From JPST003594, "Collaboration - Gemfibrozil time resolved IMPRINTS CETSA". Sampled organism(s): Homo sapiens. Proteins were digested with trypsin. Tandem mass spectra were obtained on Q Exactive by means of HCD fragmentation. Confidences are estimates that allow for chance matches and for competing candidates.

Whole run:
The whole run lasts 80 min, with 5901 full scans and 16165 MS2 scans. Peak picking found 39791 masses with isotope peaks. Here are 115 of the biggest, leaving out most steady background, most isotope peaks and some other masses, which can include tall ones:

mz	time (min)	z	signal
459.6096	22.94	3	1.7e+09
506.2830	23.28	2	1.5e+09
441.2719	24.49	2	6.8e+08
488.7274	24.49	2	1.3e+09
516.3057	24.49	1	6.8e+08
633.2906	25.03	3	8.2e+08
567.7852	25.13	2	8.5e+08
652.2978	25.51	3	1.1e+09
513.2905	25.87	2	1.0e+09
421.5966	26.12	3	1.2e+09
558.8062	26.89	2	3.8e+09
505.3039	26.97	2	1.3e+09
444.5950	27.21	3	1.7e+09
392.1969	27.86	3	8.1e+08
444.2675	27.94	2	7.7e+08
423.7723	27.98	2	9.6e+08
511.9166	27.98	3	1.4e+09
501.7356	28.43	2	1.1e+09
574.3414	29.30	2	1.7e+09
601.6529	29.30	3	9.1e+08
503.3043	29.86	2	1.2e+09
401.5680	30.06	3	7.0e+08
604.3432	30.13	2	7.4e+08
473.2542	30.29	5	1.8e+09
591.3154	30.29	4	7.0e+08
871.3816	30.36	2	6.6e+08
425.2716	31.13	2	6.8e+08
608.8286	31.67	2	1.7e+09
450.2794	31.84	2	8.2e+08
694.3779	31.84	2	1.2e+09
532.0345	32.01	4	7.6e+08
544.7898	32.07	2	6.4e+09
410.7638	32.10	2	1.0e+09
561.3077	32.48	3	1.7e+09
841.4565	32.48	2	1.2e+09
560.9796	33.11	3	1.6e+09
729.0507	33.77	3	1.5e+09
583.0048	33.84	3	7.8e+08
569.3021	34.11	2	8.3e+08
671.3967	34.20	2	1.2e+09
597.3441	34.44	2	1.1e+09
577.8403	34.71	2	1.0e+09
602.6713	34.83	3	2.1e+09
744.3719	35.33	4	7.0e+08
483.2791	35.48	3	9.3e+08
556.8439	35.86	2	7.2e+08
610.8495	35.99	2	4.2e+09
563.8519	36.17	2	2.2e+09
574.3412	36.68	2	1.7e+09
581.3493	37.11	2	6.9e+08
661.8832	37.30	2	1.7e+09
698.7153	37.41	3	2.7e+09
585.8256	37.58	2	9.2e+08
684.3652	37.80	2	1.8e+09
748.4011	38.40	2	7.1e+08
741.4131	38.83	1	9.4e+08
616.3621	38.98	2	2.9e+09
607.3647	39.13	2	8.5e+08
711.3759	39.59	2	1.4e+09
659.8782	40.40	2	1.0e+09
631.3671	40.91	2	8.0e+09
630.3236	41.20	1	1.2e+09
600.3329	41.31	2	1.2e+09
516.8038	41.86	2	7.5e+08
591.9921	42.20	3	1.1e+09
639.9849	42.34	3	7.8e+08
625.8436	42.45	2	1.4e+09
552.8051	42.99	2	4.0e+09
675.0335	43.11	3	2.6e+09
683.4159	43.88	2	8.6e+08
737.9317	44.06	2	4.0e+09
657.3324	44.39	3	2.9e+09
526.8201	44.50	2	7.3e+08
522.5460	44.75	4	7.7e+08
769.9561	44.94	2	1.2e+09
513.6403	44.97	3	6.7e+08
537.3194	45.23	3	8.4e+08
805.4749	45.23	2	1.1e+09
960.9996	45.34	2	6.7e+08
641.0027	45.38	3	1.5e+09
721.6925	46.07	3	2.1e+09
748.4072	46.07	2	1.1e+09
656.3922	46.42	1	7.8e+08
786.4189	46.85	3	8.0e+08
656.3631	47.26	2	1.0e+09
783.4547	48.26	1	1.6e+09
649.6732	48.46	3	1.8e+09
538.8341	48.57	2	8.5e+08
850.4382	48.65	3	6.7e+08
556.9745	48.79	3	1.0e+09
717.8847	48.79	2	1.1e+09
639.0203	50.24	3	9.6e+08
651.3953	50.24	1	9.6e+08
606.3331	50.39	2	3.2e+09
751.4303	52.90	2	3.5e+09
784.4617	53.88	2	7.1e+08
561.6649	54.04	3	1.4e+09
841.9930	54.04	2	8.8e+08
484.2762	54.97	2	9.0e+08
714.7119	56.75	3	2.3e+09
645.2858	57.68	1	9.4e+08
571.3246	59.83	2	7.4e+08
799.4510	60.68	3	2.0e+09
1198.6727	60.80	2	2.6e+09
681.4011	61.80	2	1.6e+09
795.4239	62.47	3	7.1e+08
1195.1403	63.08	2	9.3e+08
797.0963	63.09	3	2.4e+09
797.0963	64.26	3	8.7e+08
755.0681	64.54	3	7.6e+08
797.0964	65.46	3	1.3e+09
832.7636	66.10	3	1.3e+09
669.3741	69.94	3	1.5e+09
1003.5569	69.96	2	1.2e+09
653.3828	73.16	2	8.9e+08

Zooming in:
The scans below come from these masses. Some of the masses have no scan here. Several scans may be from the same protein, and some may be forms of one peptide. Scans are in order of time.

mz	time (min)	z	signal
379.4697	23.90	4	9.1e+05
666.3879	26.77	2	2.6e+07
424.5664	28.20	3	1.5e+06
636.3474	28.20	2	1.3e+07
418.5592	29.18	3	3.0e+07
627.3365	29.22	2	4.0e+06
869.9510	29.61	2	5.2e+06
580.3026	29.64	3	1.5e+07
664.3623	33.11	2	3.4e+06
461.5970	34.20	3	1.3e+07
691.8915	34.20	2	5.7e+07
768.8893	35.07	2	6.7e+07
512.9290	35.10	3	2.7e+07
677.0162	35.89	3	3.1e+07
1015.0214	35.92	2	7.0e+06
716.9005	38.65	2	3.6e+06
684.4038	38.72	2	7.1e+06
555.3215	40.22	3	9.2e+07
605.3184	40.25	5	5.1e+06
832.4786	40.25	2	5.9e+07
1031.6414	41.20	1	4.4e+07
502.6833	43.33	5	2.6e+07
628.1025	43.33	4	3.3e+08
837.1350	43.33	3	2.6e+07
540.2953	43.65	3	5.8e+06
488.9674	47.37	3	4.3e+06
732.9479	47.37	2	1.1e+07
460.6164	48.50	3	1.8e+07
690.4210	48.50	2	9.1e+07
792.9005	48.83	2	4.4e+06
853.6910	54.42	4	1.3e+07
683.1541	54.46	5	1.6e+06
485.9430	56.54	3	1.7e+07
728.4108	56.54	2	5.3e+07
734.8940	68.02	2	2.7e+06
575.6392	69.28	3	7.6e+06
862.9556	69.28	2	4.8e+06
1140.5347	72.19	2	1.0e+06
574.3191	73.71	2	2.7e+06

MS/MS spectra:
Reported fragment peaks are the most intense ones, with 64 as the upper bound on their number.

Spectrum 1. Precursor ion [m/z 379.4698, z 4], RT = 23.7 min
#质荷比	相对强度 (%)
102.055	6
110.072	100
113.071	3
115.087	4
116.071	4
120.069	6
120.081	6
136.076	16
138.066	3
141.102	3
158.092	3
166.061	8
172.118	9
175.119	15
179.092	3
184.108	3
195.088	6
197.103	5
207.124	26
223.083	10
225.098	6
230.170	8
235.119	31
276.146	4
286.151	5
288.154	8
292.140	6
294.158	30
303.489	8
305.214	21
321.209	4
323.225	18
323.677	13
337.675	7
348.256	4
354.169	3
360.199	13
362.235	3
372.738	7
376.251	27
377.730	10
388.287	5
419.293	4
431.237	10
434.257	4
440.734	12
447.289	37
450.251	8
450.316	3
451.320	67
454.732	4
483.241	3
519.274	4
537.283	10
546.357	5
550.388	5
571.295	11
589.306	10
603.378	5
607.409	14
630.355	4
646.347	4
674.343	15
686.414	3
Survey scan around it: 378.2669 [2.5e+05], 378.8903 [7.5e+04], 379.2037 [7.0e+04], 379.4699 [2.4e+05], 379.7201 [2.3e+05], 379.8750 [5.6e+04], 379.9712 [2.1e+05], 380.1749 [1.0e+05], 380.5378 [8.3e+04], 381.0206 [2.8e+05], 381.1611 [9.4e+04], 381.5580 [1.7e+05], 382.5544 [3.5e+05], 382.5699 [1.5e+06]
Match: not identified

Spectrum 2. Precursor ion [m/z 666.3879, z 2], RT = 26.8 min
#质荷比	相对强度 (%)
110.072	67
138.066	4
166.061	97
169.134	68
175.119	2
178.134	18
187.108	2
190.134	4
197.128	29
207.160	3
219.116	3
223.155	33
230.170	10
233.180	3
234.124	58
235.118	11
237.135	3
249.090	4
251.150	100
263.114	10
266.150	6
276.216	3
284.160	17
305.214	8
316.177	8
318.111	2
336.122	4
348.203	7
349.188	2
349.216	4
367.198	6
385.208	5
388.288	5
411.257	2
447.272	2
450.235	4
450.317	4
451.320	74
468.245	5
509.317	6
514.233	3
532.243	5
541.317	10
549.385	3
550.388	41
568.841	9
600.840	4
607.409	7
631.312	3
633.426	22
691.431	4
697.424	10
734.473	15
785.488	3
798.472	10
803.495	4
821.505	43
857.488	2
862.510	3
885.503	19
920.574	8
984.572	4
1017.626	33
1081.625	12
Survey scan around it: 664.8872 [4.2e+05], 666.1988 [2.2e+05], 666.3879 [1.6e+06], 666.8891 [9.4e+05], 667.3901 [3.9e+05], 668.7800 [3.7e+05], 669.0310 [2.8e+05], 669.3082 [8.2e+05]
Match: unassigned

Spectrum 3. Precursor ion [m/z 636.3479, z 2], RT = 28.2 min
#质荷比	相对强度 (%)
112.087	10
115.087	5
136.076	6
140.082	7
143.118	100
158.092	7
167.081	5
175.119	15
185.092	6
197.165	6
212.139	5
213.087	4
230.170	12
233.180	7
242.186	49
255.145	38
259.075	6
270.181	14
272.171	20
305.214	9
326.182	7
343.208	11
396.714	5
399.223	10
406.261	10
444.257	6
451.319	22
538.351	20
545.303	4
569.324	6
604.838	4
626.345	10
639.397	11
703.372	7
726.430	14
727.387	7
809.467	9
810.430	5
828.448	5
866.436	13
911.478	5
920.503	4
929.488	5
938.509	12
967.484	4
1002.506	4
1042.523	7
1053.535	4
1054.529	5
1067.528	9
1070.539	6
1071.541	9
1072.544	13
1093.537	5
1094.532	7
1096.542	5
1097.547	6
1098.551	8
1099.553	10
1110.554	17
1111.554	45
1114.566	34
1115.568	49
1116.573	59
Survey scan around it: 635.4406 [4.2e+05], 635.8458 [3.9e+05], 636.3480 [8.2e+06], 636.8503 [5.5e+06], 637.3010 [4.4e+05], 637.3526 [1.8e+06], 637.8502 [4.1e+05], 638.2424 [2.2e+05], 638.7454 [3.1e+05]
Match: [TMTpro]-TYGTTTAPR (confidence 99%)
Protein: 182 kDa tankyrase-1-binding protein (TNKS1BP1, Q9C0C2)
Peak identities:
| m/z | ion |
|---|---|
| 112.087 | immonium R-NH3 |
| 136.076 | immonium Y |
| 158.092 | y1-NH3 |
| 175.119 | y1 |
| 255.145 | y2-NH3 |
| 272.171 | y2 |
| 305.214 | tag ion |
| 326.182 | y3-NH3 |
| 343.208 | y3 |
| 406.261 | b1 |
| 444.257 | y4 |
| 545.303 | y5 |
| 569.324 | b2 |
| 626.345 | b3 |
| 703.372 | y7 |
| 727.387 | b4 |
| 810.430 | b5-H2O |
| 828.448 | b5 |
| 866.436 | y8 |
| 911.478 | b6-H2O |
| 929.488 | b6 |

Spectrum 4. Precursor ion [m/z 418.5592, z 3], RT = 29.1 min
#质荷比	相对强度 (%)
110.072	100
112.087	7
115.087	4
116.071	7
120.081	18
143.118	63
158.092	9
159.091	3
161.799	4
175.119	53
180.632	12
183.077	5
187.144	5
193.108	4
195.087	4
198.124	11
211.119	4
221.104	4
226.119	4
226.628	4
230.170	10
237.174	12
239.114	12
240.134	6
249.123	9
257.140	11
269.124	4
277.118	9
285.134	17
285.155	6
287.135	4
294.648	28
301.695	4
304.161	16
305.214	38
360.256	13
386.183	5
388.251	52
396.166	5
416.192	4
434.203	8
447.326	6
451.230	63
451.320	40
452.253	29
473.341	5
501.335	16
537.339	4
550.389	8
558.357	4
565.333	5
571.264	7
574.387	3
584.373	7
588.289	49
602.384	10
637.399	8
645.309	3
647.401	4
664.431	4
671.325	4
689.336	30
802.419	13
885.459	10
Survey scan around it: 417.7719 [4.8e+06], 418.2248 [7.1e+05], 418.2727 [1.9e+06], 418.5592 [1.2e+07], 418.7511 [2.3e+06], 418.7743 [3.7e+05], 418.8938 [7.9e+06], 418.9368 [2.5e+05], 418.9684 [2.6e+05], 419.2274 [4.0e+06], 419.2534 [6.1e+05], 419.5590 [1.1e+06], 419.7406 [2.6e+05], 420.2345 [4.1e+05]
Match: [TMTpro]-M[Oxidation]ITHFER (confidence 99%)
Protein: Transmembrane protein 87A (TMEM87A, Q8NBN3)
Peak identities:
| m/z | ion |
|---|---|
| 110.072 | immonium H |
| 112.087 | immonium R-NH3 |
| 120.081 | immonium F |
| 158.092 | y1-NH3 |
| 175.119 | y1 |
| 211.119 | int TH-CO |
| 221.104 | int TH-H2O |
| 226.119 | y3++ |
| 239.114 | int TH |
| 249.123 | int FE-CO |
| 257.140 | int HF-CO |
| 277.118 | int FE |
| 285.134 | int HF |
| 287.135 | y2-NH3 |
| 294.648 | y4++ |
| 304.161 | y2 |
| 305.214 | tag ion |
| 386.183 | int THF |
| 434.203 | y3-NH3 |
| 451.230 | y3 |
| 452.253 | b1 |
| 501.335 | b2-CH4SO |
| 537.339 | a2 |
| 565.333 | b2 |
| 571.264 | y4-NH3 |
| 588.289 | y4 |
| 602.384 | b3-CH4SO |
| 671.325 | y5-H2O |
| 689.336 | y5 |
| 802.419 | y6 |

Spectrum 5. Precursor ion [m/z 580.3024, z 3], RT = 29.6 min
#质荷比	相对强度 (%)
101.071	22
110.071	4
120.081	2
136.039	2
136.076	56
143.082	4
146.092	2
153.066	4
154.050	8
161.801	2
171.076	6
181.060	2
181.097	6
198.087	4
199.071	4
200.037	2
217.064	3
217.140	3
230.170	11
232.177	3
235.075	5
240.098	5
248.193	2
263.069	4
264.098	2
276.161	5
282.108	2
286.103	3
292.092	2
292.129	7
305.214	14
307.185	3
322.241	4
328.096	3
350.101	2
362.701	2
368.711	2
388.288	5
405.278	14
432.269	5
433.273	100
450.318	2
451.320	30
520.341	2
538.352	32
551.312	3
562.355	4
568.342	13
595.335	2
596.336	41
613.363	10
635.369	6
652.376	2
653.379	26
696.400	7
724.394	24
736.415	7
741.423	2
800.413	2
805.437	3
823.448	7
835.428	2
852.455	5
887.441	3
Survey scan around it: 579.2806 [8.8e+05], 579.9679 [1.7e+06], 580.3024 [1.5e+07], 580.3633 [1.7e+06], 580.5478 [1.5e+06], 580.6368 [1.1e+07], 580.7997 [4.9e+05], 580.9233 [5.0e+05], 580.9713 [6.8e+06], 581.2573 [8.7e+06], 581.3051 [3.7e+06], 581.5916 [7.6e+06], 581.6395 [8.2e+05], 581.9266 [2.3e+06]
Match: [TMTpro]-QYQQSM[Oxidation]DSK[TMTpro] (confidence 99%)
Protein: Small acidic protein (SMAP, O00193)
Peak identities:
| m/z | ion |
|---|---|
| 101.071 | immonium Q |
| 136.076 | immonium Y |
| 217.064 | int SM[Oxidation]-H2O |
| 235.075 | int SM[Oxidation] |
| 263.069 | int M[Oxidation]D |
| 292.129 | int YQ |
| 305.214 | tag ion |
| 350.101 | int SM[Oxidation]D |
| 405.278 | a1 |
| 433.273 | b1 |
| 451.320 | y1 |
| 520.341 | y2-H2O |
| 538.352 | y2 |
| 568.342 | a2 |
| 596.336 | b2 |
| 635.369 | y3-H2O |
| 653.379 | y3 |
| 696.400 | a3 |
| 724.394 | b3 |
| 736.415 | y4-CH4SO |
| 800.413 | y4 |
| 823.448 | y5-CH4SO |
| 835.428 | b4-NH3 |
| 852.455 | b4 |
| 887.441 | y5 |

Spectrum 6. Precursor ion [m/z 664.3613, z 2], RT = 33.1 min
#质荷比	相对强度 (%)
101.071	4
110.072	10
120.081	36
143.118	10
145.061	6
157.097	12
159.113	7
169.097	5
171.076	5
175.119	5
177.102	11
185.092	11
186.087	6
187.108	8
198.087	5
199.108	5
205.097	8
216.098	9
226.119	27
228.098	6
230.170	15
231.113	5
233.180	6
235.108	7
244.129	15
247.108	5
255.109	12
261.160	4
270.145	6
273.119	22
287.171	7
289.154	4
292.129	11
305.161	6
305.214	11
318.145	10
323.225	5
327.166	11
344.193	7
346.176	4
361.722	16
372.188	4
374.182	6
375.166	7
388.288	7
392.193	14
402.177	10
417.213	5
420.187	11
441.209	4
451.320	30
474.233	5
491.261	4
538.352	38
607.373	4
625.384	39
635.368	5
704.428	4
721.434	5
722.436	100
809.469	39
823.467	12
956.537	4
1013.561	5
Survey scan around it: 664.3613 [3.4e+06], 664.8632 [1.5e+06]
Match: VSGAGFSPSSK[TMTpro] (confidence 99%)
Protein: 182 kDa tankyrase-1-binding protein (TNKS1BP1, Q9C0C2)
Peak identities:
| m/z | ion |
|---|---|
| 120.081 | immonium F |
| 145.061 | int SG |
| 157.097 | int SP-CO |
| 159.113 | a2 |
| 169.097 | b2-H2O |
| 177.102 | int GF-CO |
| 185.092 | int SP |
| 186.087 | int GAG |
| 187.108 | b2 |
| 198.087 | int SGA-H2O |
| 205.097 | int GF |
| 216.098 | int SGA |
| 226.119 | b3-H2O |
| 235.108 | int FS |
| 244.129 | b3 |
| 273.119 | int SGAG |
| 292.129 | int GFS |
| 305.214 | tag ion |
| 344.193 | a5 |
| 372.188 | b5 |
| 451.320 | y1 |
| 538.352 | y2 |
| 607.373 | y3-H2O |
| 625.384 | y3 |
| 704.428 | y4-H2O |
| 722.436 | y4 |
| 809.469 | y5 |
| 956.537 | y6 |
| 1013.561 | y7 |

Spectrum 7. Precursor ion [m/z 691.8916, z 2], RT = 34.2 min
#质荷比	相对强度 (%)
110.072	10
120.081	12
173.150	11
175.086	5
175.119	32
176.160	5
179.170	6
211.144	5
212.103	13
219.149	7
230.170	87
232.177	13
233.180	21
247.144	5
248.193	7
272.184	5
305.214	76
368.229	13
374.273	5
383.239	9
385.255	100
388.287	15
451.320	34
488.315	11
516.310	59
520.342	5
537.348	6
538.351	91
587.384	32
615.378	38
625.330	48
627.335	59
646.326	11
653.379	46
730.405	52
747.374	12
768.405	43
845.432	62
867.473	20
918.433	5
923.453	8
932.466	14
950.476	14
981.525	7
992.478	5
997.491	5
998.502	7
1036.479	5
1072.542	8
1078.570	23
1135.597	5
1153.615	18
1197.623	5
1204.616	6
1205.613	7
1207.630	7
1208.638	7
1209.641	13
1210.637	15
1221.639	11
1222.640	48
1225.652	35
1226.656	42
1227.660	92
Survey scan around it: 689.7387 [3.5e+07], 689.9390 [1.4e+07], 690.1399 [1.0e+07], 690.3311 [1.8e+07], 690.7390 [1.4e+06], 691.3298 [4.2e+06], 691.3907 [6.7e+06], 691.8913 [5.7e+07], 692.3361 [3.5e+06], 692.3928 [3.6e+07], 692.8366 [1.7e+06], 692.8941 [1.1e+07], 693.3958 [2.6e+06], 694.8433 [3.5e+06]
Match: [TMTpro]-PNVDDSK[TMTpro] (confidence 99%)
Protein: Peroxiredoxin-2 (PRDX2, P32119)
Peak identities:
| m/z | ion |
|---|---|
| 305.214 | tag ion |
| 374.273 | a1 |
| 451.320 | y1 |
| 488.315 | a2 |
| 516.310 | b2 |
| 520.342 | y2-H2O |
| 538.351 | y2 |
| 587.384 | a3 |
| 615.378 | b3 |
| 653.379 | y3 |
| 730.405 | b4 |
| 768.405 | y4 |
| 845.432 | b5 |
| 867.473 | y5 |
| 932.466 | b6 |
| 981.525 | y6 |

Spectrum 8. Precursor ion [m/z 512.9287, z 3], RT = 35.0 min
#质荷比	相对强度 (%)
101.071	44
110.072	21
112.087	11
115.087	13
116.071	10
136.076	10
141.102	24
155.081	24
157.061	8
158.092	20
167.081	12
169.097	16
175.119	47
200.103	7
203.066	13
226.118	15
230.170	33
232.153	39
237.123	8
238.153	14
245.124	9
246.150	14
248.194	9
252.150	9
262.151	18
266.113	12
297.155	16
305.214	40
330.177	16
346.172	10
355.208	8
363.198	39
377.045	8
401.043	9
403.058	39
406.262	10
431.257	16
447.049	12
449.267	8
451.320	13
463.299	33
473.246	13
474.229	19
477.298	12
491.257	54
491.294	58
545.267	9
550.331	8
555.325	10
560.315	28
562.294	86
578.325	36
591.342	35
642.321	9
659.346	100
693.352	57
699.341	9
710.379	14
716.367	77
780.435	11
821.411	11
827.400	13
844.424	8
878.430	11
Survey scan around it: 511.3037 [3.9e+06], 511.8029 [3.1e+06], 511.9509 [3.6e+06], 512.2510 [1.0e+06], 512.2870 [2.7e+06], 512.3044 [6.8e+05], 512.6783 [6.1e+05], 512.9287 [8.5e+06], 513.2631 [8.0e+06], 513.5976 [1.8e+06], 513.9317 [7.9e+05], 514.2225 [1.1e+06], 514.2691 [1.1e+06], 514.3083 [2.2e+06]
Match: [TMTpro]-WSDQGPAQTSR (confidence 99%)
Protein: 182 kDa tankyrase-1-binding protein (TNKS1BP1, Q9C0C2)
Peak identities:
| m/z | ion |
|---|---|
| 101.071 | immonium Q |
| 112.087 | immonium R-NH3 |
| 141.102 | int PA-CO |
| 155.081 | int GP |
| 158.092 | y1-NH3 |
| 169.097 | int PA |
| 175.119 | y1 |
| 200.103 | int AQ |
| 203.066 | int SD |
| 226.118 | int GPA |
| 237.123 | y4-H2O++ |
| 245.124 | y2-NH3 |
| 262.151 | y2 |
| 297.155 | int PAQ |
| 305.214 | tag ion |
| 330.177 | y6++ |
| 346.172 | y3-NH3 |
| 363.198 | y3 |
| 463.299 | a1 |
| 473.246 | y4-H2O |
| 474.229 | y4-NH3 |
| 491.257 | y4 |
| 491.294 | b1 |
| 545.267 | y5-NH3 |
| 550.331 | a2 |
| 560.315 | b2-H2O |
| 562.294 | y5 |
| 578.325 | b2 |
| 642.321 | y6-NH3 |
| 659.346 | y6 |
| 693.352 | b3 |
| 699.341 | y7-NH3 |
| 716.367 | y7 |
| 821.411 | b4 |
| 827.400 | y8-NH3 |
| 844.424 | y8 |
| 878.430 | b5 |

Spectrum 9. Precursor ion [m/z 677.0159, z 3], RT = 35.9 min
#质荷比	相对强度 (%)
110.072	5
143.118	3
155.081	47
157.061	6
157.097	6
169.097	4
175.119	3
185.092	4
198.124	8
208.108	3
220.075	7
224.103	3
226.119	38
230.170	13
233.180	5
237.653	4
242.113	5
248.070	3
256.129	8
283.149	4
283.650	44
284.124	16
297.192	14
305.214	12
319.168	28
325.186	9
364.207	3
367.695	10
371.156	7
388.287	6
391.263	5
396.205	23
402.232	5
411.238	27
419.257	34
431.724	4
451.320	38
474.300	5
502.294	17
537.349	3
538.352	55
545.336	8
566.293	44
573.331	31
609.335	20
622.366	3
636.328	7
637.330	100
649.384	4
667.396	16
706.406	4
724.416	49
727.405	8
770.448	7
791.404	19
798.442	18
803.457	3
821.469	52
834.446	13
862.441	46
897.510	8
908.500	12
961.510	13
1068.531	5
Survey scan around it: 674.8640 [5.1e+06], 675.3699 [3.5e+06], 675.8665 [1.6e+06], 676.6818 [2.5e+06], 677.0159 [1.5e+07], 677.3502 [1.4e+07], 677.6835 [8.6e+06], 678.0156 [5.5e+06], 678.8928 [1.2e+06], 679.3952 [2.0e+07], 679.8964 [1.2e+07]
Match: [TMTpro]-NM[Oxidation]APGAVC[Carbamidomethyl]SPGESK[TMTpro] (confidence 99%)
Protein: 182 kDa tankyrase-1-binding protein (TNKS1BP1, Q9C0C2)
Peak identities:
| m/z | ion |
|---|---|
| 155.081 | int PG |
| 157.097 | int SP-CO |
| 169.097 | int AP |
| 185.092 | int SP |
| 220.075 | int C[Carbamidomethyl]S-CO |
| 224.103 | int SPG-H2O |
| 226.119 | int APG |
| 242.113 | int SPG |
| 248.070 | int C[Carbamidomethyl]S |
| 284.124 | int PGE |
| 305.214 | tag ion |
| 325.186 | int PGAV |
| 371.156 | int SPGE |
| 391.263 | a1 |
| 402.232 | y5-H2O++ |
| 411.238 | y5++ |
| 419.257 | b1 |
| 451.320 | y1 |
| 502.294 | b2-CH4SO |
| 538.352 | y2 |
| 566.293 | b2 |
| 573.331 | b3-CH4SO |
| 609.335 | a3 |
| 637.330 | b3 |
| 649.384 | y3-H2O |
| 667.396 | y3 |
| 706.406 | y4-H2O |
| 724.416 | y4 |
| 727.405 | b5-CH4SO |
| 791.404 | b5 |
| 798.442 | b6-CH4SO |
| 803.457 | y5-H2O |
| 821.469 | y5 |
| 834.446 | a6 |
| 862.441 | b6 |
| 897.510 | b7-CH4SO |
| 908.500 | y6 |
| 961.510 | b7 |
| 1068.531 | y7 |

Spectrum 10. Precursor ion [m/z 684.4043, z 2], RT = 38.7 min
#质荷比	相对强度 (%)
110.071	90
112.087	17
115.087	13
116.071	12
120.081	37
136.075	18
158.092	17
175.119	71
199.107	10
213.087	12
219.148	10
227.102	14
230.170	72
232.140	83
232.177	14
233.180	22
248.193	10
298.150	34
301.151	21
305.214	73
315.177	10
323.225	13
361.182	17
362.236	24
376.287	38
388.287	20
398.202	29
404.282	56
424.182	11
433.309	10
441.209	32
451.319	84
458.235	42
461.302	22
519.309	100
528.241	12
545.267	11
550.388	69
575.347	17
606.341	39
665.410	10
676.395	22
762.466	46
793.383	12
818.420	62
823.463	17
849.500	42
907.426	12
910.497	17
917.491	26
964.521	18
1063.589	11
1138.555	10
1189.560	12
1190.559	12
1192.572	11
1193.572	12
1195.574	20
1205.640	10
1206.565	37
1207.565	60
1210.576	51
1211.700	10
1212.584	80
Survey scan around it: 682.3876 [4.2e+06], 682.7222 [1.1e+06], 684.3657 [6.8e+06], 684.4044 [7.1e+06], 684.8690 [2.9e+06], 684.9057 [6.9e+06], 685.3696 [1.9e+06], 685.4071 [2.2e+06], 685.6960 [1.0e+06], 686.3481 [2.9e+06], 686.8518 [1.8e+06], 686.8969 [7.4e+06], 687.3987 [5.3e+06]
Match: [TMTpro]-VDSPDVK[TMTpro] (confidence 99%)
Protein: Hepatoma-derived growth factor-related protein 2 (HDGFL2, Q7Z4V5)
Peak identities:
| m/z | ion |
|---|---|
| 305.214 | tag ion |
| 376.287 | a1 |
| 404.282 | b1 |
| 433.309 | y1-H2O |
| 451.319 | y1 |
| 519.309 | b2 |
| 550.388 | y2 |
| 606.341 | b3 |
| 665.410 | y3 |
| 762.466 | y4 |
| 818.420 | b5 |
| 849.500 | y5 |
| 917.491 | b6 |
| 964.521 | y6 |
Likely interfering peptide: [TMTpro]-GVNTFSPEGR/2 at m/z 684.36, with y1 175.119, y2 232.140, y3 361.182, y4 458.235, b2 461.302, y5 545.267, b3 575.347, b4 676.395, y7 793.383, b5 823.463, y8 907.426, b6 910.497

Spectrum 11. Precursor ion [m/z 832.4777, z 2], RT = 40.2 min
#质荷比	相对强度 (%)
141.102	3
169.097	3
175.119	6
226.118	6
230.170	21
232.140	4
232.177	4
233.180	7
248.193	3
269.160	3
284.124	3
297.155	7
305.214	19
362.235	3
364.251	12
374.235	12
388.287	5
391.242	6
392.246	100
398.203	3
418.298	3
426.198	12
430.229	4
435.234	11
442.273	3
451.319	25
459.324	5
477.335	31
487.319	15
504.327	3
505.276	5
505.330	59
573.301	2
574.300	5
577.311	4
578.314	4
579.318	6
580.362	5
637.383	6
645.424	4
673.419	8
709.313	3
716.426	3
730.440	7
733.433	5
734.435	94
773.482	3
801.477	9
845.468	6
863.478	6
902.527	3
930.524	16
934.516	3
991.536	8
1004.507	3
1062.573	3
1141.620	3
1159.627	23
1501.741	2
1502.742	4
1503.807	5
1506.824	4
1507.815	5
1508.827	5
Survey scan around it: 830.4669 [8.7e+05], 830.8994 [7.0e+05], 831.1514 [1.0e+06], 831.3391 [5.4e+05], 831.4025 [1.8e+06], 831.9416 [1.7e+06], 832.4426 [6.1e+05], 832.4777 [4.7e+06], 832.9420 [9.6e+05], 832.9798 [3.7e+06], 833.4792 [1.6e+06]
Match: [TMTpro]-SIPAGAEPGEK[TMTpro] (confidence 99%)
Protein: Jupiter microtubule associated homolog 2 (JPT2, Q9H910)
Peak identities:
| m/z | ion |
|---|---|
| 141.102 | int PA-CO |
| 169.097 | int PA |
| 226.118 | int PAG |
| 284.124 | int EPG |
| 297.155 | int PAGA |
| 305.214 | tag ion |
| 364.251 | a1 |
| 392.246 | b1 |
| 426.198 | int PAGAE |
| 451.319 | y1 |
| 477.335 | a2 |
| 487.319 | b2-H2O |
| 505.330 | b2 |
| 580.362 | y2 |
| 637.383 | y3 |
| 645.424 | a4 |
| 673.419 | b4 |
| 716.426 | y4-H2O |
| 730.440 | b5 |
| 734.435 | y4 |
| 773.482 | a6 |
| 801.477 | b6 |
| 845.468 | y5-H2O |
| 863.478 | y5 |
| 902.527 | a7 |
| 930.524 | b7 |
| 934.516 | y6 |
| 991.536 | y7 |
| 1062.573 | y8 |
| 1141.620 | y9-H2O |
| 1159.627 | y9 |

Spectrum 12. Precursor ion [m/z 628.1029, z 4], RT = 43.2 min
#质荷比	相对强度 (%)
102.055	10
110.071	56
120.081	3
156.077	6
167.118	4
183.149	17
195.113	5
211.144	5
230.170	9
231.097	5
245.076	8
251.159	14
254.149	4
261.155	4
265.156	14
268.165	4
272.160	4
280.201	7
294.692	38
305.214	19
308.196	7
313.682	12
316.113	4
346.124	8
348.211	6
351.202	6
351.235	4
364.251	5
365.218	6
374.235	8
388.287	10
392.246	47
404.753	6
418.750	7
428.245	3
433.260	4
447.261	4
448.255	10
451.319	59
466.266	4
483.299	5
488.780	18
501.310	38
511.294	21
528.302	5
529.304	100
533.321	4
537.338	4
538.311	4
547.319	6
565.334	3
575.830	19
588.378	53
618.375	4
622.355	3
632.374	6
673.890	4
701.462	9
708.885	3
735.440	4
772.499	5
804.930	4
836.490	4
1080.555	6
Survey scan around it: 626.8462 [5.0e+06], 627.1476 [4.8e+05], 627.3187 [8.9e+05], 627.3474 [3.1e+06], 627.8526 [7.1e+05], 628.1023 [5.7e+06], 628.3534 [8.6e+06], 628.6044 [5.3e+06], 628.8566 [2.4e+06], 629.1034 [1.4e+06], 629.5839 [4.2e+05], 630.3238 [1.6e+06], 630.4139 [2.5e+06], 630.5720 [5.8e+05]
Match: [TMTpro]-SHPPIGTVGLTEDEAIHK[TMTpro] (confidence 99%)
Protein: Glutathione reductase, mitochondrial (GSR, P00390)
Peak identities:
| m/z | ion |
|---|---|
| 102.055 | immonium E |
| 110.071 | immonium H |
| 167.118 | int PP-CO |
| 183.149 | int PI-CO |
| 195.113 | int PP |
| 211.144 | int PI |
| 231.097 | int TE |
| 245.076 | int ED |
| 254.149 | int IGT-H2O |
| 265.156 | b2++ |
| 268.165 | int PIG |
| 272.160 | int IGT |
| 294.692 | y2++ |
| 305.214 | tag ion |
| 308.196 | int PPI |
| 313.682 | b3++ |
| 316.113 | int DEA |
| 346.124 | int TED |
| 351.235 | y3++ |
| 364.251 | a1 |
| 365.218 | int PPIG |
| 392.246 | b1 |
| 418.750 | b5++ |
| 447.261 | b6++ |
| 451.319 | y1 |
| 466.266 | int PPIGT |
| 488.780 | b7-H2O++ |
| 501.310 | a2 |
| 511.294 | b2-H2O |
| 529.304 | b2 |
| 538.311 | b8-H2O++ |
| 547.319 | b8++ |
| 565.334 | int PPIGTV |
| 575.830 | b9++ |
| 588.378 | y2 |
| 632.374 | b10++ |
| 673.890 | b11-H2O++ |
| 701.462 | y3 |
| 708.885 | y10++ |
| 772.499 | y4 |
| 804.930 | b13++ |
| 836.490 | b5 |

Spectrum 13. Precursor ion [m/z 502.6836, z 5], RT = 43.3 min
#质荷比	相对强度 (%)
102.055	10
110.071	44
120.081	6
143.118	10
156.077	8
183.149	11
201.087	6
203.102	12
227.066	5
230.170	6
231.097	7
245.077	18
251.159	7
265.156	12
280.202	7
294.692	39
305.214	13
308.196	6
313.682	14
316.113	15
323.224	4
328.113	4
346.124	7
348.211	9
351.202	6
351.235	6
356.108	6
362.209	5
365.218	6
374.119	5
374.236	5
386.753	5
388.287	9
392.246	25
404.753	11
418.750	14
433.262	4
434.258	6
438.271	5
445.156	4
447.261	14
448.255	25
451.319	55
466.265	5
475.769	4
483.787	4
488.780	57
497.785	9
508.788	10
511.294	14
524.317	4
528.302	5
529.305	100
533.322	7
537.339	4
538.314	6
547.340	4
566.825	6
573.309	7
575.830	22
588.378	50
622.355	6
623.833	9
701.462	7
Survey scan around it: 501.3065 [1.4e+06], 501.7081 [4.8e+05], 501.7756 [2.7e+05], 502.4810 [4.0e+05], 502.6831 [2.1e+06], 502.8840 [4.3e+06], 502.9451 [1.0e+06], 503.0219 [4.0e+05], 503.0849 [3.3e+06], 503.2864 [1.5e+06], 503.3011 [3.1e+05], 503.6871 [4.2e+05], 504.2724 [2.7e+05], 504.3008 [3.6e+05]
Same neutral mass as scan 12, at another charge and at about the same time. Recurring here: that scan's b5++, b6++, b9++, y1, y2, y2++, y3 and y3++.
Match: [TMTpro]-SHPPIGTVGLTEDEAIHK[TMTpro] (confidence 99%)
Protein: Glutathione reductase, mitochondrial (GSR, P00390)
Peak identities:
| m/z | ion |
|---|---|
| 102.055 | immonium E |
| 110.071 | immonium H |
| 201.087 | int EA |
| 203.102 | int TE-CO |
| 227.066 | int ED-H2O |
| 231.097 | int TE |
| 245.077 | int ED |
| 265.156 | b2++ |
| 294.692 | y2++ |
| 305.214 | tag ion |
| 308.196 | int PPI |
| 313.682 | b3++ |
| 316.113 | int DEA |
| 328.113 | int TED-H2O |
| 346.124 | int TED |
| 351.235 | y3++ |
| 356.108 | int EDE-H2O |
| 362.209 | b4++ |
| 365.218 | int PPIG |
| 374.119 | int EDE |
| 386.753 | y4++ |
| 392.246 | b1 |
| 418.750 | b5++ |
| 445.156 | int EDEA |
| 447.261 | b6++ |
| 451.319 | y1 |
| 466.265 | int PPIGT |
| 488.780 | b7-H2O++ |
| 497.785 | b7++ |
| 508.788 | y6++ |
| 511.294 | b2-H2O |
| 529.305 | b2 |
| 538.314 | b8-H2O++ |
| 566.825 | b9-H2O++ |
| 573.309 | y7++ |
| 575.830 | b9++ |
| 588.378 | y2 |
| 623.833 | y8++ |
| 701.462 | y3 |

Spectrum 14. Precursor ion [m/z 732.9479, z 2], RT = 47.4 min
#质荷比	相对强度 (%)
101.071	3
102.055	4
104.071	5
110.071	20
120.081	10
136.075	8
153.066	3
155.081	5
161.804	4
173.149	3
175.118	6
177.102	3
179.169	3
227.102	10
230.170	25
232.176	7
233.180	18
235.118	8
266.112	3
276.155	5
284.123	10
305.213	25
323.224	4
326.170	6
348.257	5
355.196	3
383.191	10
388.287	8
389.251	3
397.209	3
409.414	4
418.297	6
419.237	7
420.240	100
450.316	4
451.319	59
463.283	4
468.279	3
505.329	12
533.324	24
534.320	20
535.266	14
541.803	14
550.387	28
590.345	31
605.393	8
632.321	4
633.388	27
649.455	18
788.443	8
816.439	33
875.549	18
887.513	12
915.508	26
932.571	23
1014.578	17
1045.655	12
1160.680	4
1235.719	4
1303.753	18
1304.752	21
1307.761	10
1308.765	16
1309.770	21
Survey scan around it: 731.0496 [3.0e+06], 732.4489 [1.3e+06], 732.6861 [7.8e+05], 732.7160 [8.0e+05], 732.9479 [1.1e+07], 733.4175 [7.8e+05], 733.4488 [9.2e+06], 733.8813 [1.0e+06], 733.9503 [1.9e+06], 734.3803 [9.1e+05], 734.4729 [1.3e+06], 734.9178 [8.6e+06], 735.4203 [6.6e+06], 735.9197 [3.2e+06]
Match: [TMTpro]-DIGPEVVK[TMTpro] (confidence 99%)
Protein: Peroxisomal multifunctional enzyme type 2 (HSD17B4, P51659)
Peak identities:
| m/z | ion |
|---|---|
| 102.055 | immonium E |
| 155.081 | int GP |
| 227.102 | int PE |
| 266.112 | int GPE-H2O |
| 284.123 | int GPE |
| 305.213 | tag ion |
| 326.170 | int PEV |
| 383.191 | int GPEV |
| 397.209 | int IGPE |
| 420.240 | b1 |
| 451.319 | y1 |
| 505.329 | a2 |
| 533.324 | b2 |
| 550.387 | y2 |
| 590.345 | b3 |
| 649.455 | y3 |
| 788.443 | a5 |
| 816.439 | b5 |
| 875.549 | y5 |
| 887.513 | a6 |
| 915.508 | b6 |
| 932.571 | y6 |
| 1014.578 | b7 |
| 1045.655 | y7 |

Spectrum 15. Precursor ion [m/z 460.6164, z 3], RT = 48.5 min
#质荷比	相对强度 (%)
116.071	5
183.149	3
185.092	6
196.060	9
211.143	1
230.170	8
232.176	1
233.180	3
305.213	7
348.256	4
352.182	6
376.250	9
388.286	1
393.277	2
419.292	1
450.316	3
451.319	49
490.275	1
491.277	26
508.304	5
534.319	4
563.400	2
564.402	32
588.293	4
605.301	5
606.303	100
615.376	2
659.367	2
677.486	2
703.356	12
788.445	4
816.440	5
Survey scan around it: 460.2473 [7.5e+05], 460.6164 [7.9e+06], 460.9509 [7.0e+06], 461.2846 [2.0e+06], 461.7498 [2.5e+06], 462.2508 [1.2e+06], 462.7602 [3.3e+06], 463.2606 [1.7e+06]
Match: [TMTpro]-ADDPLLK[TMTpro] (confidence 95%)
Protein: m7GpppX diphosphatase (DCPS, Q96C86) (or a close relative)
Peak identities:
| m/z | ion |
|---|---|
| 183.149 | int PL-CO |
| 211.143 | int PL |
| 305.213 | tag ion |
| 348.256 | a1 |
| 376.250 | b1 |
| 451.319 | y1 |
| 491.277 | b2 |
| 564.402 | y2 |
| 588.293 | b3-H2O |
| 606.303 | b3 |
| 677.486 | y3 |
| 703.356 | b4 |
| 788.445 | a5 |
| 816.440 | b5 |

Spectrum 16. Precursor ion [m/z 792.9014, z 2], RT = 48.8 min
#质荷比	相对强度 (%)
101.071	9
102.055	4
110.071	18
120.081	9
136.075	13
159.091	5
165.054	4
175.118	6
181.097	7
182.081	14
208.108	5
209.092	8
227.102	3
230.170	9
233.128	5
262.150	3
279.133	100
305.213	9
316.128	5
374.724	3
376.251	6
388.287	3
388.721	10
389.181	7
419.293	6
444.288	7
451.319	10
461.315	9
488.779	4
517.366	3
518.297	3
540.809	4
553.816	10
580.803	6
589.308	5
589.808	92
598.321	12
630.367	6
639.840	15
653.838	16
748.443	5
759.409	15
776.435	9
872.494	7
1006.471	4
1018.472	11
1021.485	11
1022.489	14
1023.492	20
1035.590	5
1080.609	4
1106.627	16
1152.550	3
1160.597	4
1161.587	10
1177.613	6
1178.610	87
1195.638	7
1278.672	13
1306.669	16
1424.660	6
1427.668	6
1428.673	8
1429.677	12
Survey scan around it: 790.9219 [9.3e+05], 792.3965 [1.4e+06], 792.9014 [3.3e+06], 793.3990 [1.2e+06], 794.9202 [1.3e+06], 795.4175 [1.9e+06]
Match: [TMTpro]-RWELSSDQPY (confidence 99%)
Protein: NADH dehydrogenase [ubiquinone] 1 alpha subcomplex subunit 7 (NDUFA7, O95182)
Peak identities:
| m/z | ion |
|---|---|
| 101.071 | immonium Q |
| 102.055 | immonium E |
| 136.075 | immonium Y |
| 159.091 | immonium W |
| 182.081 | y1 |
| 279.133 | y2 |
| 305.213 | tag ion |
| 316.128 | int WE |
| 389.181 | y3-H2O |
| 461.315 | b1 |
| 488.779 | b5++ |
| 580.803 | b7-H2O++ |
| 589.808 | b7++ |
| 630.367 | b2-NH3 |
| 653.838 | b8++ |
| 748.443 | a3 |
| 759.409 | b3-NH3 |
| 776.435 | b3 |
| 872.494 | b4-NH3 |
| 1160.597 | b7-H2O |
| 1161.587 | b7-NH3 |
| 1178.610 | b7 |
| 1278.672 | a8 |
| 1306.669 | b8 |

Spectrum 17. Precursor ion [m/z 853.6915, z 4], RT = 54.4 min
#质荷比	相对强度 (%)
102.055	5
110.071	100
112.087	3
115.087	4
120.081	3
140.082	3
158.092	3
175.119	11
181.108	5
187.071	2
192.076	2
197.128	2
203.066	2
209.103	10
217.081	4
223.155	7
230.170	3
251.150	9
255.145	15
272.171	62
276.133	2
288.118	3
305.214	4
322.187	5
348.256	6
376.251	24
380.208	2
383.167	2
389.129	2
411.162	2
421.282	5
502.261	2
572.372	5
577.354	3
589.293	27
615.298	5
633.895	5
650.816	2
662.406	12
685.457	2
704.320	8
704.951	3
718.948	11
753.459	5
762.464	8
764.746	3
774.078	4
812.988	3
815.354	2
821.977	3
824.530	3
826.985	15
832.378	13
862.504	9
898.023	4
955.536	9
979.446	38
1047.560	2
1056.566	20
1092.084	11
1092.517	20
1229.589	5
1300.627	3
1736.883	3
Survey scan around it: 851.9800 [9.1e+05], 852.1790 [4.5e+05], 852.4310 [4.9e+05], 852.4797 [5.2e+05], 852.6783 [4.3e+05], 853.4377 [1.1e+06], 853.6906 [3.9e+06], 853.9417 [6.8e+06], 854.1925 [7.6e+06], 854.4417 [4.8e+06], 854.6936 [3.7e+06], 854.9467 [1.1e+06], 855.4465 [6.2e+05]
Match: [TMTpro]-APVIRPGGTLGLSEAADSDAHLFQDSTEPR (confidence 99%)
Protein: 182 kDa tankyrase-1-binding protein (TNKS1BP1, Q9C0C2)
Peak identities:
| m/z | ion |
|---|---|
| 102.055 | immonium E |
| 110.071 | immonium H |
| 112.087 | immonium R-NH3 |
| 120.081 | immonium F |
| 158.092 | y1-NH3 |
| 175.119 | y1 |
| 181.108 | int AH-CO |
| 187.071 | int AD |
| 197.128 | int PV |
| 203.066 | int DS |
| 209.103 | int AH |
| 217.081 | int SE |
| 223.155 | int HL-CO |
| 251.150 | int HL |
| 255.145 | y2-NH3 |
| 272.171 | y2 |
| 276.133 | int FQ |
| 288.118 | int SEA |
| 305.214 | tag ion |
| 322.187 | int AHL |
| 348.256 | a1 |
| 376.251 | b1 |
| 389.129 | int ADSD |
| 411.162 | int SDAH |
| 421.282 | b5++ |
| 502.261 | y4 |
| 572.372 | b3 |
| 577.354 | b9++ |
| 589.293 | y5 |
| 615.298 | y10++ |
| 633.895 | b10++ |
| 650.816 | y11++ |
| 662.406 | b11++ |
| 685.457 | b4 |
| 704.320 | y6 |
| 718.948 | b12++ |
| 753.459 | b13-H2O++ |
| 762.464 | b13++ |
| 774.078 | b21+++ |
| 815.354 | y7-NH3 |
| 824.530 | b5-NH3 |
| 826.985 | b14++ |
| 832.378 | y7 |
| 862.504 | b15++ |
| 898.023 | b16++ |
| 955.536 | b17++ |
| 979.446 | y8 |
| 1047.560 | b19-H2O++ |
| 1056.566 | b19++ |
| 1092.084 | b20++ |
| 1229.589 | y10 |
| 1300.627 | y11 |

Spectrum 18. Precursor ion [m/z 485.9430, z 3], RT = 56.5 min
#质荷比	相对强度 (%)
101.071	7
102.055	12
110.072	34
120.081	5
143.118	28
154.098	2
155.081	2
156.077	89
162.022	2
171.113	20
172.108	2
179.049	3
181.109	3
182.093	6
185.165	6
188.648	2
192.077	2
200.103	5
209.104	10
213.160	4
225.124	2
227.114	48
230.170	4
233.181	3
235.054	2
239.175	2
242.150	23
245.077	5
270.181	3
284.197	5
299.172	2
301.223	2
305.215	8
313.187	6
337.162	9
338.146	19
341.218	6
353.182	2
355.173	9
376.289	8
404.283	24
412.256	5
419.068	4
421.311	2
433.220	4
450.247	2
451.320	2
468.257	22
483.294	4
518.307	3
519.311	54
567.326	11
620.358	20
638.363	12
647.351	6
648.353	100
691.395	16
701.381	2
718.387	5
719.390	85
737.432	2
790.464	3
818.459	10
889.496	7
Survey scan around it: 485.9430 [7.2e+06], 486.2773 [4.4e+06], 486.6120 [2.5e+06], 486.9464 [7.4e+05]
Match: [TMTpro]-VDEAVAVLQAH (confidence 99%)
Protein: Polyadenylate-binding protein 1 (PABPC1, P11940) (or a close relative)
Peak identities:
| m/z | ion |
|---|---|
| 101.071 | immonium Q |
| 102.055 | immonium E |
| 110.072 | immonium H |
| 143.118 | int AV-CO |
| 156.077 | y1 |
| 171.113 | int AV |
| 172.108 | int QA-CO |
| 185.165 | int VL-CO |
| 200.103 | int QA |
| 209.104 | y2-H2O |
| 213.160 | int VL |
| 227.114 | y2 |
| 242.150 | int LQ |
| 245.077 | int DE |
| 270.181 | int VAV |
| 284.197 | int AVL |
| 305.215 | tag ion |
| 313.187 | int LQA |
| 337.162 | y3-H2O |
| 338.146 | y3-NH3 |
| 341.218 | int VLQ |
| 355.173 | y3 |
| 376.289 | a1 |
| 404.283 | b1 |
| 412.256 | int AVLQ |
| 450.247 | y4-H2O |
| 468.257 | y4 |
| 519.311 | b2 |
| 567.326 | y5 |
| 620.358 | a3 |
| 638.363 | y6 |
| 648.353 | b3 |
| 691.395 | a4 |
| 701.381 | b4-H2O |
| 719.390 | b4 |
| 737.432 | y7 |
| 790.464 | a5 |
| 818.459 | b5 |
| 889.496 | b6 |

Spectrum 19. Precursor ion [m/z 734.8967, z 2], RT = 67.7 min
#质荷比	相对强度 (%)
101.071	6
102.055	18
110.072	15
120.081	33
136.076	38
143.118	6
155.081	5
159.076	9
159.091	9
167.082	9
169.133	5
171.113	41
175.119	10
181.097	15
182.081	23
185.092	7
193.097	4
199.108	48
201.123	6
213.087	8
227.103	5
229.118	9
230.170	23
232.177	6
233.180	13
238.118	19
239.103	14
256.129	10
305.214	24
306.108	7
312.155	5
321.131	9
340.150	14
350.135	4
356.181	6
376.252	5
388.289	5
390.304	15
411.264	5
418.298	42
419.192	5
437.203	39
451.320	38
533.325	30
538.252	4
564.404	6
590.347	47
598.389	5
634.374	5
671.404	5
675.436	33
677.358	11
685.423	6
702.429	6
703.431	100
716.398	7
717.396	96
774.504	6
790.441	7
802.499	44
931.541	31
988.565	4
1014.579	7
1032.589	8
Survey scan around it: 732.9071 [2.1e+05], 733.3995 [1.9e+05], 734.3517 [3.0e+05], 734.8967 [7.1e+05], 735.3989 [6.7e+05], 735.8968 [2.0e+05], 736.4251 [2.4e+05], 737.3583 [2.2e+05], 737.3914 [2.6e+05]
Match: [TMTpro]-LDGLVETPTGY (confidence 99%)
Protein: Nucleosome assembly protein 1-like 1 (NAP1L1, P55209)
Peak identities:
| m/z | ion |
|---|---|
| 102.055 | immonium E |
| 136.076 | immonium Y |
| 143.118 | int GL-CO |
| 159.076 | int TG |
| 171.113 | int GL |
| 181.097 | int TP-H2O |
| 182.081 | y1 |
| 199.108 | int TP |
| 201.123 | int VE-CO |
| 229.118 | int VE |
| 238.118 | int PTG-H2O |
| 239.103 | y2 |
| 256.129 | int PTG |
| 305.214 | tag ion |
| 340.150 | y3 |
| 390.304 | a1 |
| 418.298 | b1 |
| 419.192 | y4-H2O |
| 437.203 | y4 |
| 533.325 | b2 |
| 538.252 | y5 |
| 590.347 | b3 |
| 675.436 | a4 |
| 685.423 | b4-H2O |
| 703.431 | b4 |
| 774.504 | a5 |
| 802.499 | b5 |
| 931.541 | b6 |
| 1014.579 | b7-H2O |
| 1032.589 | b7 |

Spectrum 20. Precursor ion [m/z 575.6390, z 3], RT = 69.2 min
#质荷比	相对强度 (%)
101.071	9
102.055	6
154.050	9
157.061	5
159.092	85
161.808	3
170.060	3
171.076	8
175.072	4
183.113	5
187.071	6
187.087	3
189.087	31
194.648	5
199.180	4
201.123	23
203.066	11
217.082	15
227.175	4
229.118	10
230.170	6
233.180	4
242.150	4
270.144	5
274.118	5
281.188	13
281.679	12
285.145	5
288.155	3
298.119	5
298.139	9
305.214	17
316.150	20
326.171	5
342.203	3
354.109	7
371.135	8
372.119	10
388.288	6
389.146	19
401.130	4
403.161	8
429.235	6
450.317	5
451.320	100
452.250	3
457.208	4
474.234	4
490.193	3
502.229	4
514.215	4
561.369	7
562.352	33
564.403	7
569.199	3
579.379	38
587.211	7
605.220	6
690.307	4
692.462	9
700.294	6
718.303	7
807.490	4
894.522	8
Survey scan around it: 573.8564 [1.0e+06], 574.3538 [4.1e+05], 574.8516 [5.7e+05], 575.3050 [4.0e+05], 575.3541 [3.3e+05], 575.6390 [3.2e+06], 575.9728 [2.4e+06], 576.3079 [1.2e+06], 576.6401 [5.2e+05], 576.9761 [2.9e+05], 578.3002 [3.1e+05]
Match: SEWSDLLSDLQK[TMTpro] (confidence 99%)
Protein: ATP-dependent 6-phosphofructokinase, muscle type (PFKM, P08237)
Peak identities:
| m/z | ion |
|---|---|
| 101.071 | immonium Q |
| 102.055 | immonium E |
| 159.092 | immonium W |
| 175.072 | int SD-CO |
| 183.113 | int LS-H2O |
| 189.087 | a2 |
| 199.180 | int LL-CO |
| 201.123 | int LS |
| 203.066 | int SD |
| 217.082 | b2 |
| 227.175 | int LL |
| 229.118 | int DL |
| 242.150 | int LQ |
| 274.118 | int WS |
| 281.679 | y2-NH3++ |
| 298.139 | int SDL-H2O |
| 305.214 | tag ion |
| 316.150 | int SDL |
| 342.203 | int DLL |
| 371.135 | int WSD-H2O |
| 389.146 | int WSD |
| 403.161 | b3 |
| 429.235 | int SDLL |
| 451.320 | y1 |
| 490.193 | b4 |
| 502.229 | int WSDL |
| 561.369 | y2-H2O |
| 562.352 | y2-NH3 |
| 579.379 | y2 |
| 587.211 | b5-H2O |
| 605.220 | b5 |
| 690.307 | a6 |
| 692.462 | y3 |
| 700.294 | b6-H2O |
| 718.303 | b6 |
| 807.490 | y4 |
| 894.522 | y5 |

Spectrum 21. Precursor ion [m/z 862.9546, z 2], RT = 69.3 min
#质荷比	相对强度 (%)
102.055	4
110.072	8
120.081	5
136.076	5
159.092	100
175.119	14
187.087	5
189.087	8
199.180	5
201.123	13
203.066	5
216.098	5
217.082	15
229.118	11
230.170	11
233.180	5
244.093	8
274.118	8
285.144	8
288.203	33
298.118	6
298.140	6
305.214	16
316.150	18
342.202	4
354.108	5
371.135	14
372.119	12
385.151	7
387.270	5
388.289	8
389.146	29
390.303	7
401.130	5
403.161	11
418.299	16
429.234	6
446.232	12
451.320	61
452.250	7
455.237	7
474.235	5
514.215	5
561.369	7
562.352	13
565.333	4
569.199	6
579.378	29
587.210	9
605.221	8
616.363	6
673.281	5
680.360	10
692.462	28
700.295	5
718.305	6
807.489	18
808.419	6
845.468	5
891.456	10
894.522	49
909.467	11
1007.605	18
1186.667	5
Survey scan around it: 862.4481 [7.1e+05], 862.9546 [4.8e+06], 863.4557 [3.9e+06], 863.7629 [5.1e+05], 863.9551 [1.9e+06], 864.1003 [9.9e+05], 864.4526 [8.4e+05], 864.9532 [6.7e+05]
The same neutral mass as scan 20, at another charge and at about the same time. Shared peaks include that scan's b3, b5, b6, y1, y2, y3, y4 and y5.
Match: SEWSDLLSDLQK[TMTpro] (confidence 99%)
Protein: ATP-dependent 6-phosphofructokinase, muscle type (PFKM, P08237)
Peak identities:
| m/z | ion |
|---|---|
| 102.055 | immonium E |
| 159.092 | immonium W |
| 189.087 | a2 |
| 201.123 | int LS |
| 203.066 | int SD |
| 217.082 | b2 |
| 229.118 | int DL |
| 274.118 | int WS |
| 298.140 | int SDL-H2O |
| 305.214 | tag ion |
| 316.150 | int SDL |
| 342.202 | int DLL |
| 371.135 | int WSD-H2O |
| 385.151 | b3-H2O |
| 389.146 | int WSD |
| 403.161 | b3 |
| 429.234 | int SDLL |
| 451.320 | y1 |
| 561.369 | y2-H2O |
| 562.352 | y2-NH3 |
| 579.378 | y2 |
| 587.210 | b5-H2O |
| 605.221 | b5 |
| 692.462 | y3 |
| 700.295 | b6-H2O |
| 718.305 | b6 |
| 807.489 | y4 |
| 894.522 | y5 |
| 1007.605 | y6 |

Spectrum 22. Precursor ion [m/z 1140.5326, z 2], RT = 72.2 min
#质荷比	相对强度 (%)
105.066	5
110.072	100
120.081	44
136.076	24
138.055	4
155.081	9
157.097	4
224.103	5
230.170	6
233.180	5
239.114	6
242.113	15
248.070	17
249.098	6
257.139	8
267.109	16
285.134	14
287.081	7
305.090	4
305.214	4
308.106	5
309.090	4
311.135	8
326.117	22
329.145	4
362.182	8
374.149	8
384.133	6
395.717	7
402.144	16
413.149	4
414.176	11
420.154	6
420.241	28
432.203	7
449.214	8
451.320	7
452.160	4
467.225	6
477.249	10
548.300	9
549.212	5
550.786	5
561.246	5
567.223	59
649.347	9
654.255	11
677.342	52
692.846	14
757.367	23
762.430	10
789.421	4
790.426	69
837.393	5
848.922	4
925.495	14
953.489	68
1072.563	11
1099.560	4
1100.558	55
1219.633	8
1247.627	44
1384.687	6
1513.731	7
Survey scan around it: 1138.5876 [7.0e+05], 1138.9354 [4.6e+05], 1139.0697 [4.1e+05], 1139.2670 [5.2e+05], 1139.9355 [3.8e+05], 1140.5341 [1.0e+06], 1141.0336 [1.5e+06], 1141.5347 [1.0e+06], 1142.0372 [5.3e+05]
Match: [TMTpro]-DQELYFFHELSPGSC[Carbamidomethyl]F (confidence 99%)
Protein: Threonine--tRNA ligase 1, cytoplasmic (TARS1, P26639)
Peak identities:
| m/z | ion |
|---|---|
| 110.072 | immonium H |
| 120.081 | immonium F |
| 136.076 | immonium Y |
| 155.081 | int PG |
| 224.103 | int SPG-H2O |
| 239.114 | int HE-CO |
| 242.113 | int SPG |
| 248.070 | int SC[Carbamidomethyl] |
| 249.098 | int HE-H2O |
| 257.139 | int FH-CO |
| 267.109 | int HE |
| 285.134 | int FH |
| 287.081 | int GSC[Carbamidomethyl]-H2O |
| 305.090 | int GSC[Carbamidomethyl] |
| 305.214 | tag ion |
| 308.106 | y2-H2O |
| 326.117 | y2 |
| 329.145 | int SPGS |
| 402.144 | int PGSC[Carbamidomethyl] |
| 413.149 | y3 |
| 414.176 | int FHE |
| 420.241 | b1 |
| 432.203 | int FFH |
| 452.160 | y4-H2O |
| 467.225 | int HELS |
| 548.300 | b2 |
| 549.212 | y5-H2O |
| 561.246 | int FFHE |
| 567.223 | y5 |
| 649.347 | a3 |
| 654.255 | y6 |
| 677.342 | b3 |
| 692.846 | b8++ |
| 757.367 | b9++ |
| 762.430 | a4 |
| 790.426 | b4 |
| 925.495 | a5 |
| 953.489 | b5 |
| 1072.563 | a6 |
| 1100.558 | b6 |
| 1219.633 | a7 |
| 1247.627 | b7 |
| 1384.687 | b8 |
| 1513.731 | b9 |

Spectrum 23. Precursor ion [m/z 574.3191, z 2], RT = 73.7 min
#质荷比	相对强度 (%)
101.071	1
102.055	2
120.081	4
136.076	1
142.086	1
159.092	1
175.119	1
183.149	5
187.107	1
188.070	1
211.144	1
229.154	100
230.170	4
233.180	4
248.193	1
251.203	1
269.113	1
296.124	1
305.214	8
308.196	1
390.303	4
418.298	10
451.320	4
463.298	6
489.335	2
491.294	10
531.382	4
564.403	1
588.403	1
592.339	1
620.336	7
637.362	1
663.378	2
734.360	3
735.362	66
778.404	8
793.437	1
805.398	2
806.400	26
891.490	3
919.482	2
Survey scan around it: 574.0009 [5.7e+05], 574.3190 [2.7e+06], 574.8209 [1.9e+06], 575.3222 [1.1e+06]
Match: [TMTpro]-WEDAIPL (confidence 90%)
Protein: Leukotriene A-4 hydrolase (LTA4H, P09960)
Peak identities:
| m/z | ion |
|---|---|
| 102.055 | immonium E |
| 159.092 | immonium W |
| 211.144 | y2-H2O |
| 229.154 | y2 |
| 305.214 | tag ion |
| 463.298 | a1 |
| 491.294 | b1 |
| 592.339 | a2 |
| 620.336 | b2 |
| 735.362 | b3 |
| 778.404 | a4 |
| 806.400 | b4 |
| 891.490 | a5 |
| 919.482 | b5 |

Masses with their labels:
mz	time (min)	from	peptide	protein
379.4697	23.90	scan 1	unassigned	-
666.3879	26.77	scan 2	unassigned	-
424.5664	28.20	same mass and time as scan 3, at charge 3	[TMTpro]-TYGTTTAPR	TNKS1BP1
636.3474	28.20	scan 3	[TMTpro]-TYGTTTAPR	TNKS1BP1
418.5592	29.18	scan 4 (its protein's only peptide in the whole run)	[TMTpro]-M[Oxidation]ITHFER	TMEM87A (rests on one peptide)
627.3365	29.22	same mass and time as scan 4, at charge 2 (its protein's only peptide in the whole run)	[TMTpro]-M[Oxidation]ITHFER	TMEM87A (rests on one peptide)
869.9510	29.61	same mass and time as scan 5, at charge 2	[TMTpro]-QYQQSM[Oxidation]DSK[TMTpro]	SMAP
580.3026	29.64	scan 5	[TMTpro]-QYQQSM[Oxidation]DSK[TMTpro]	SMAP
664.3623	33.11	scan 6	VSGAGFSPSSK[TMTpro]	TNKS1BP1
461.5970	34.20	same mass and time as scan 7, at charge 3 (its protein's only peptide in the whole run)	[TMTpro]-PNVDDSK[TMTpro]	PRDX2 (rests on one peptide)
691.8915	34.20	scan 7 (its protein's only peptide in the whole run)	[TMTpro]-PNVDDSK[TMTpro]	PRDX2 (rests on one peptide)
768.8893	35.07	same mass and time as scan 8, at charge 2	[TMTpro]-WSDQGPAQTSR	TNKS1BP1
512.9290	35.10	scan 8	[TMTpro]-WSDQGPAQTSR	TNKS1BP1
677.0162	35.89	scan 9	[TMTpro]-NM[Oxidation]APGAVC[Carbamidomethyl]SPGESK[TMTpro]	TNKS1BP1
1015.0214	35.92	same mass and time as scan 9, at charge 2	[TMTpro]-NM[Oxidation]APGAVC[Carbamidomethyl]SPGESK[TMTpro]	TNKS1BP1
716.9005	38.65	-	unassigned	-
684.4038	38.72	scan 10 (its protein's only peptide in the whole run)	[TMTpro]-VDSPDVK[TMTpro]	HDGFL2 (rests on one peptide)
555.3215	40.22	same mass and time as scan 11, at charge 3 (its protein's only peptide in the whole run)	[TMTpro]-SIPAGAEPGEK[TMTpro]	JPT2 (rests on one peptide)
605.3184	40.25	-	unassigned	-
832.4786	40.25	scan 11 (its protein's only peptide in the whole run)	[TMTpro]-SIPAGAEPGEK[TMTpro]	JPT2 (rests on one peptide)
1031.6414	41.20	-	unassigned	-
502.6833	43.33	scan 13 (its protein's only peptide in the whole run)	[TMTpro]-SHPPIGTVGLTEDEAIHK[TMTpro]	GSR (rests on one peptide)
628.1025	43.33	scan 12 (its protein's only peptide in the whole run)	[TMTpro]-SHPPIGTVGLTEDEAIHK[TMTpro]	GSR (rests on one peptide)
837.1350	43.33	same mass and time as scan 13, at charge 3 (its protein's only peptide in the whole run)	[TMTpro]-SHPPIGTVGLTEDEAIHK[TMTpro]	GSR (rests on one peptide)
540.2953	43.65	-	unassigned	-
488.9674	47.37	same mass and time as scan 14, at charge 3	[TMTpro]-DIGPEVVK[TMTpro]	HSD17B4
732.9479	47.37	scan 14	[TMTpro]-DIGPEVVK[TMTpro]	HSD17B4
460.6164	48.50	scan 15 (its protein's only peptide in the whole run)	[TMTpro]-ADDPLLK[TMTpro]	DCPS (or a close relative) (rests on one peptide)
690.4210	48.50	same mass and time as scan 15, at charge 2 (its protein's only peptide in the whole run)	[TMTpro]-ADDPLLK[TMTpro]	DCPS (or a close relative) (rests on one peptide)
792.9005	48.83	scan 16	[TMTpro]-RWELSSDQPY	NDUFA7
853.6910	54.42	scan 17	[TMTpro]-APVIRPGGTLGLSEAADSDAHLFQDSTEPR	TNKS1BP1
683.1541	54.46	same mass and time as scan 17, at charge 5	[TMTpro]-APVIRPGGTLGLSEAADSDAHLFQDSTEPR	TNKS1BP1
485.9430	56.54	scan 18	[TMTpro]-VDEAVAVLQAH	PABPC1 (or a close relative)
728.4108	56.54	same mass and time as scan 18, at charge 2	[TMTpro]-VDEAVAVLQAH	PABPC1 (or a close relative)
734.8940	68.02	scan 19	[TMTpro]-LDGLVETPTGY	NAP1L1
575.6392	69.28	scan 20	SEWSDLLSDLQK[TMTpro]	PFKM
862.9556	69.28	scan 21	SEWSDLLSDLQK[TMTpro]	PFKM
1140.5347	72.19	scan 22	[TMTpro]-DQELYFFHELSPGSC[Carbamidomethyl]F	TARS1
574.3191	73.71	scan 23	[TMTpro]-WEDAIPL	LTA4H

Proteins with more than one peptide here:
- Scans 3, 6, 8, 9 and 17: 5 peptides of 182 kDa tankyrase-1-binding protein (TNKS1BP1, Q9C0C2). These scans cover residues 201-209, 1132-1142, 1289-1302, 1532-1542 and 1585-1614 of its 1729 residues.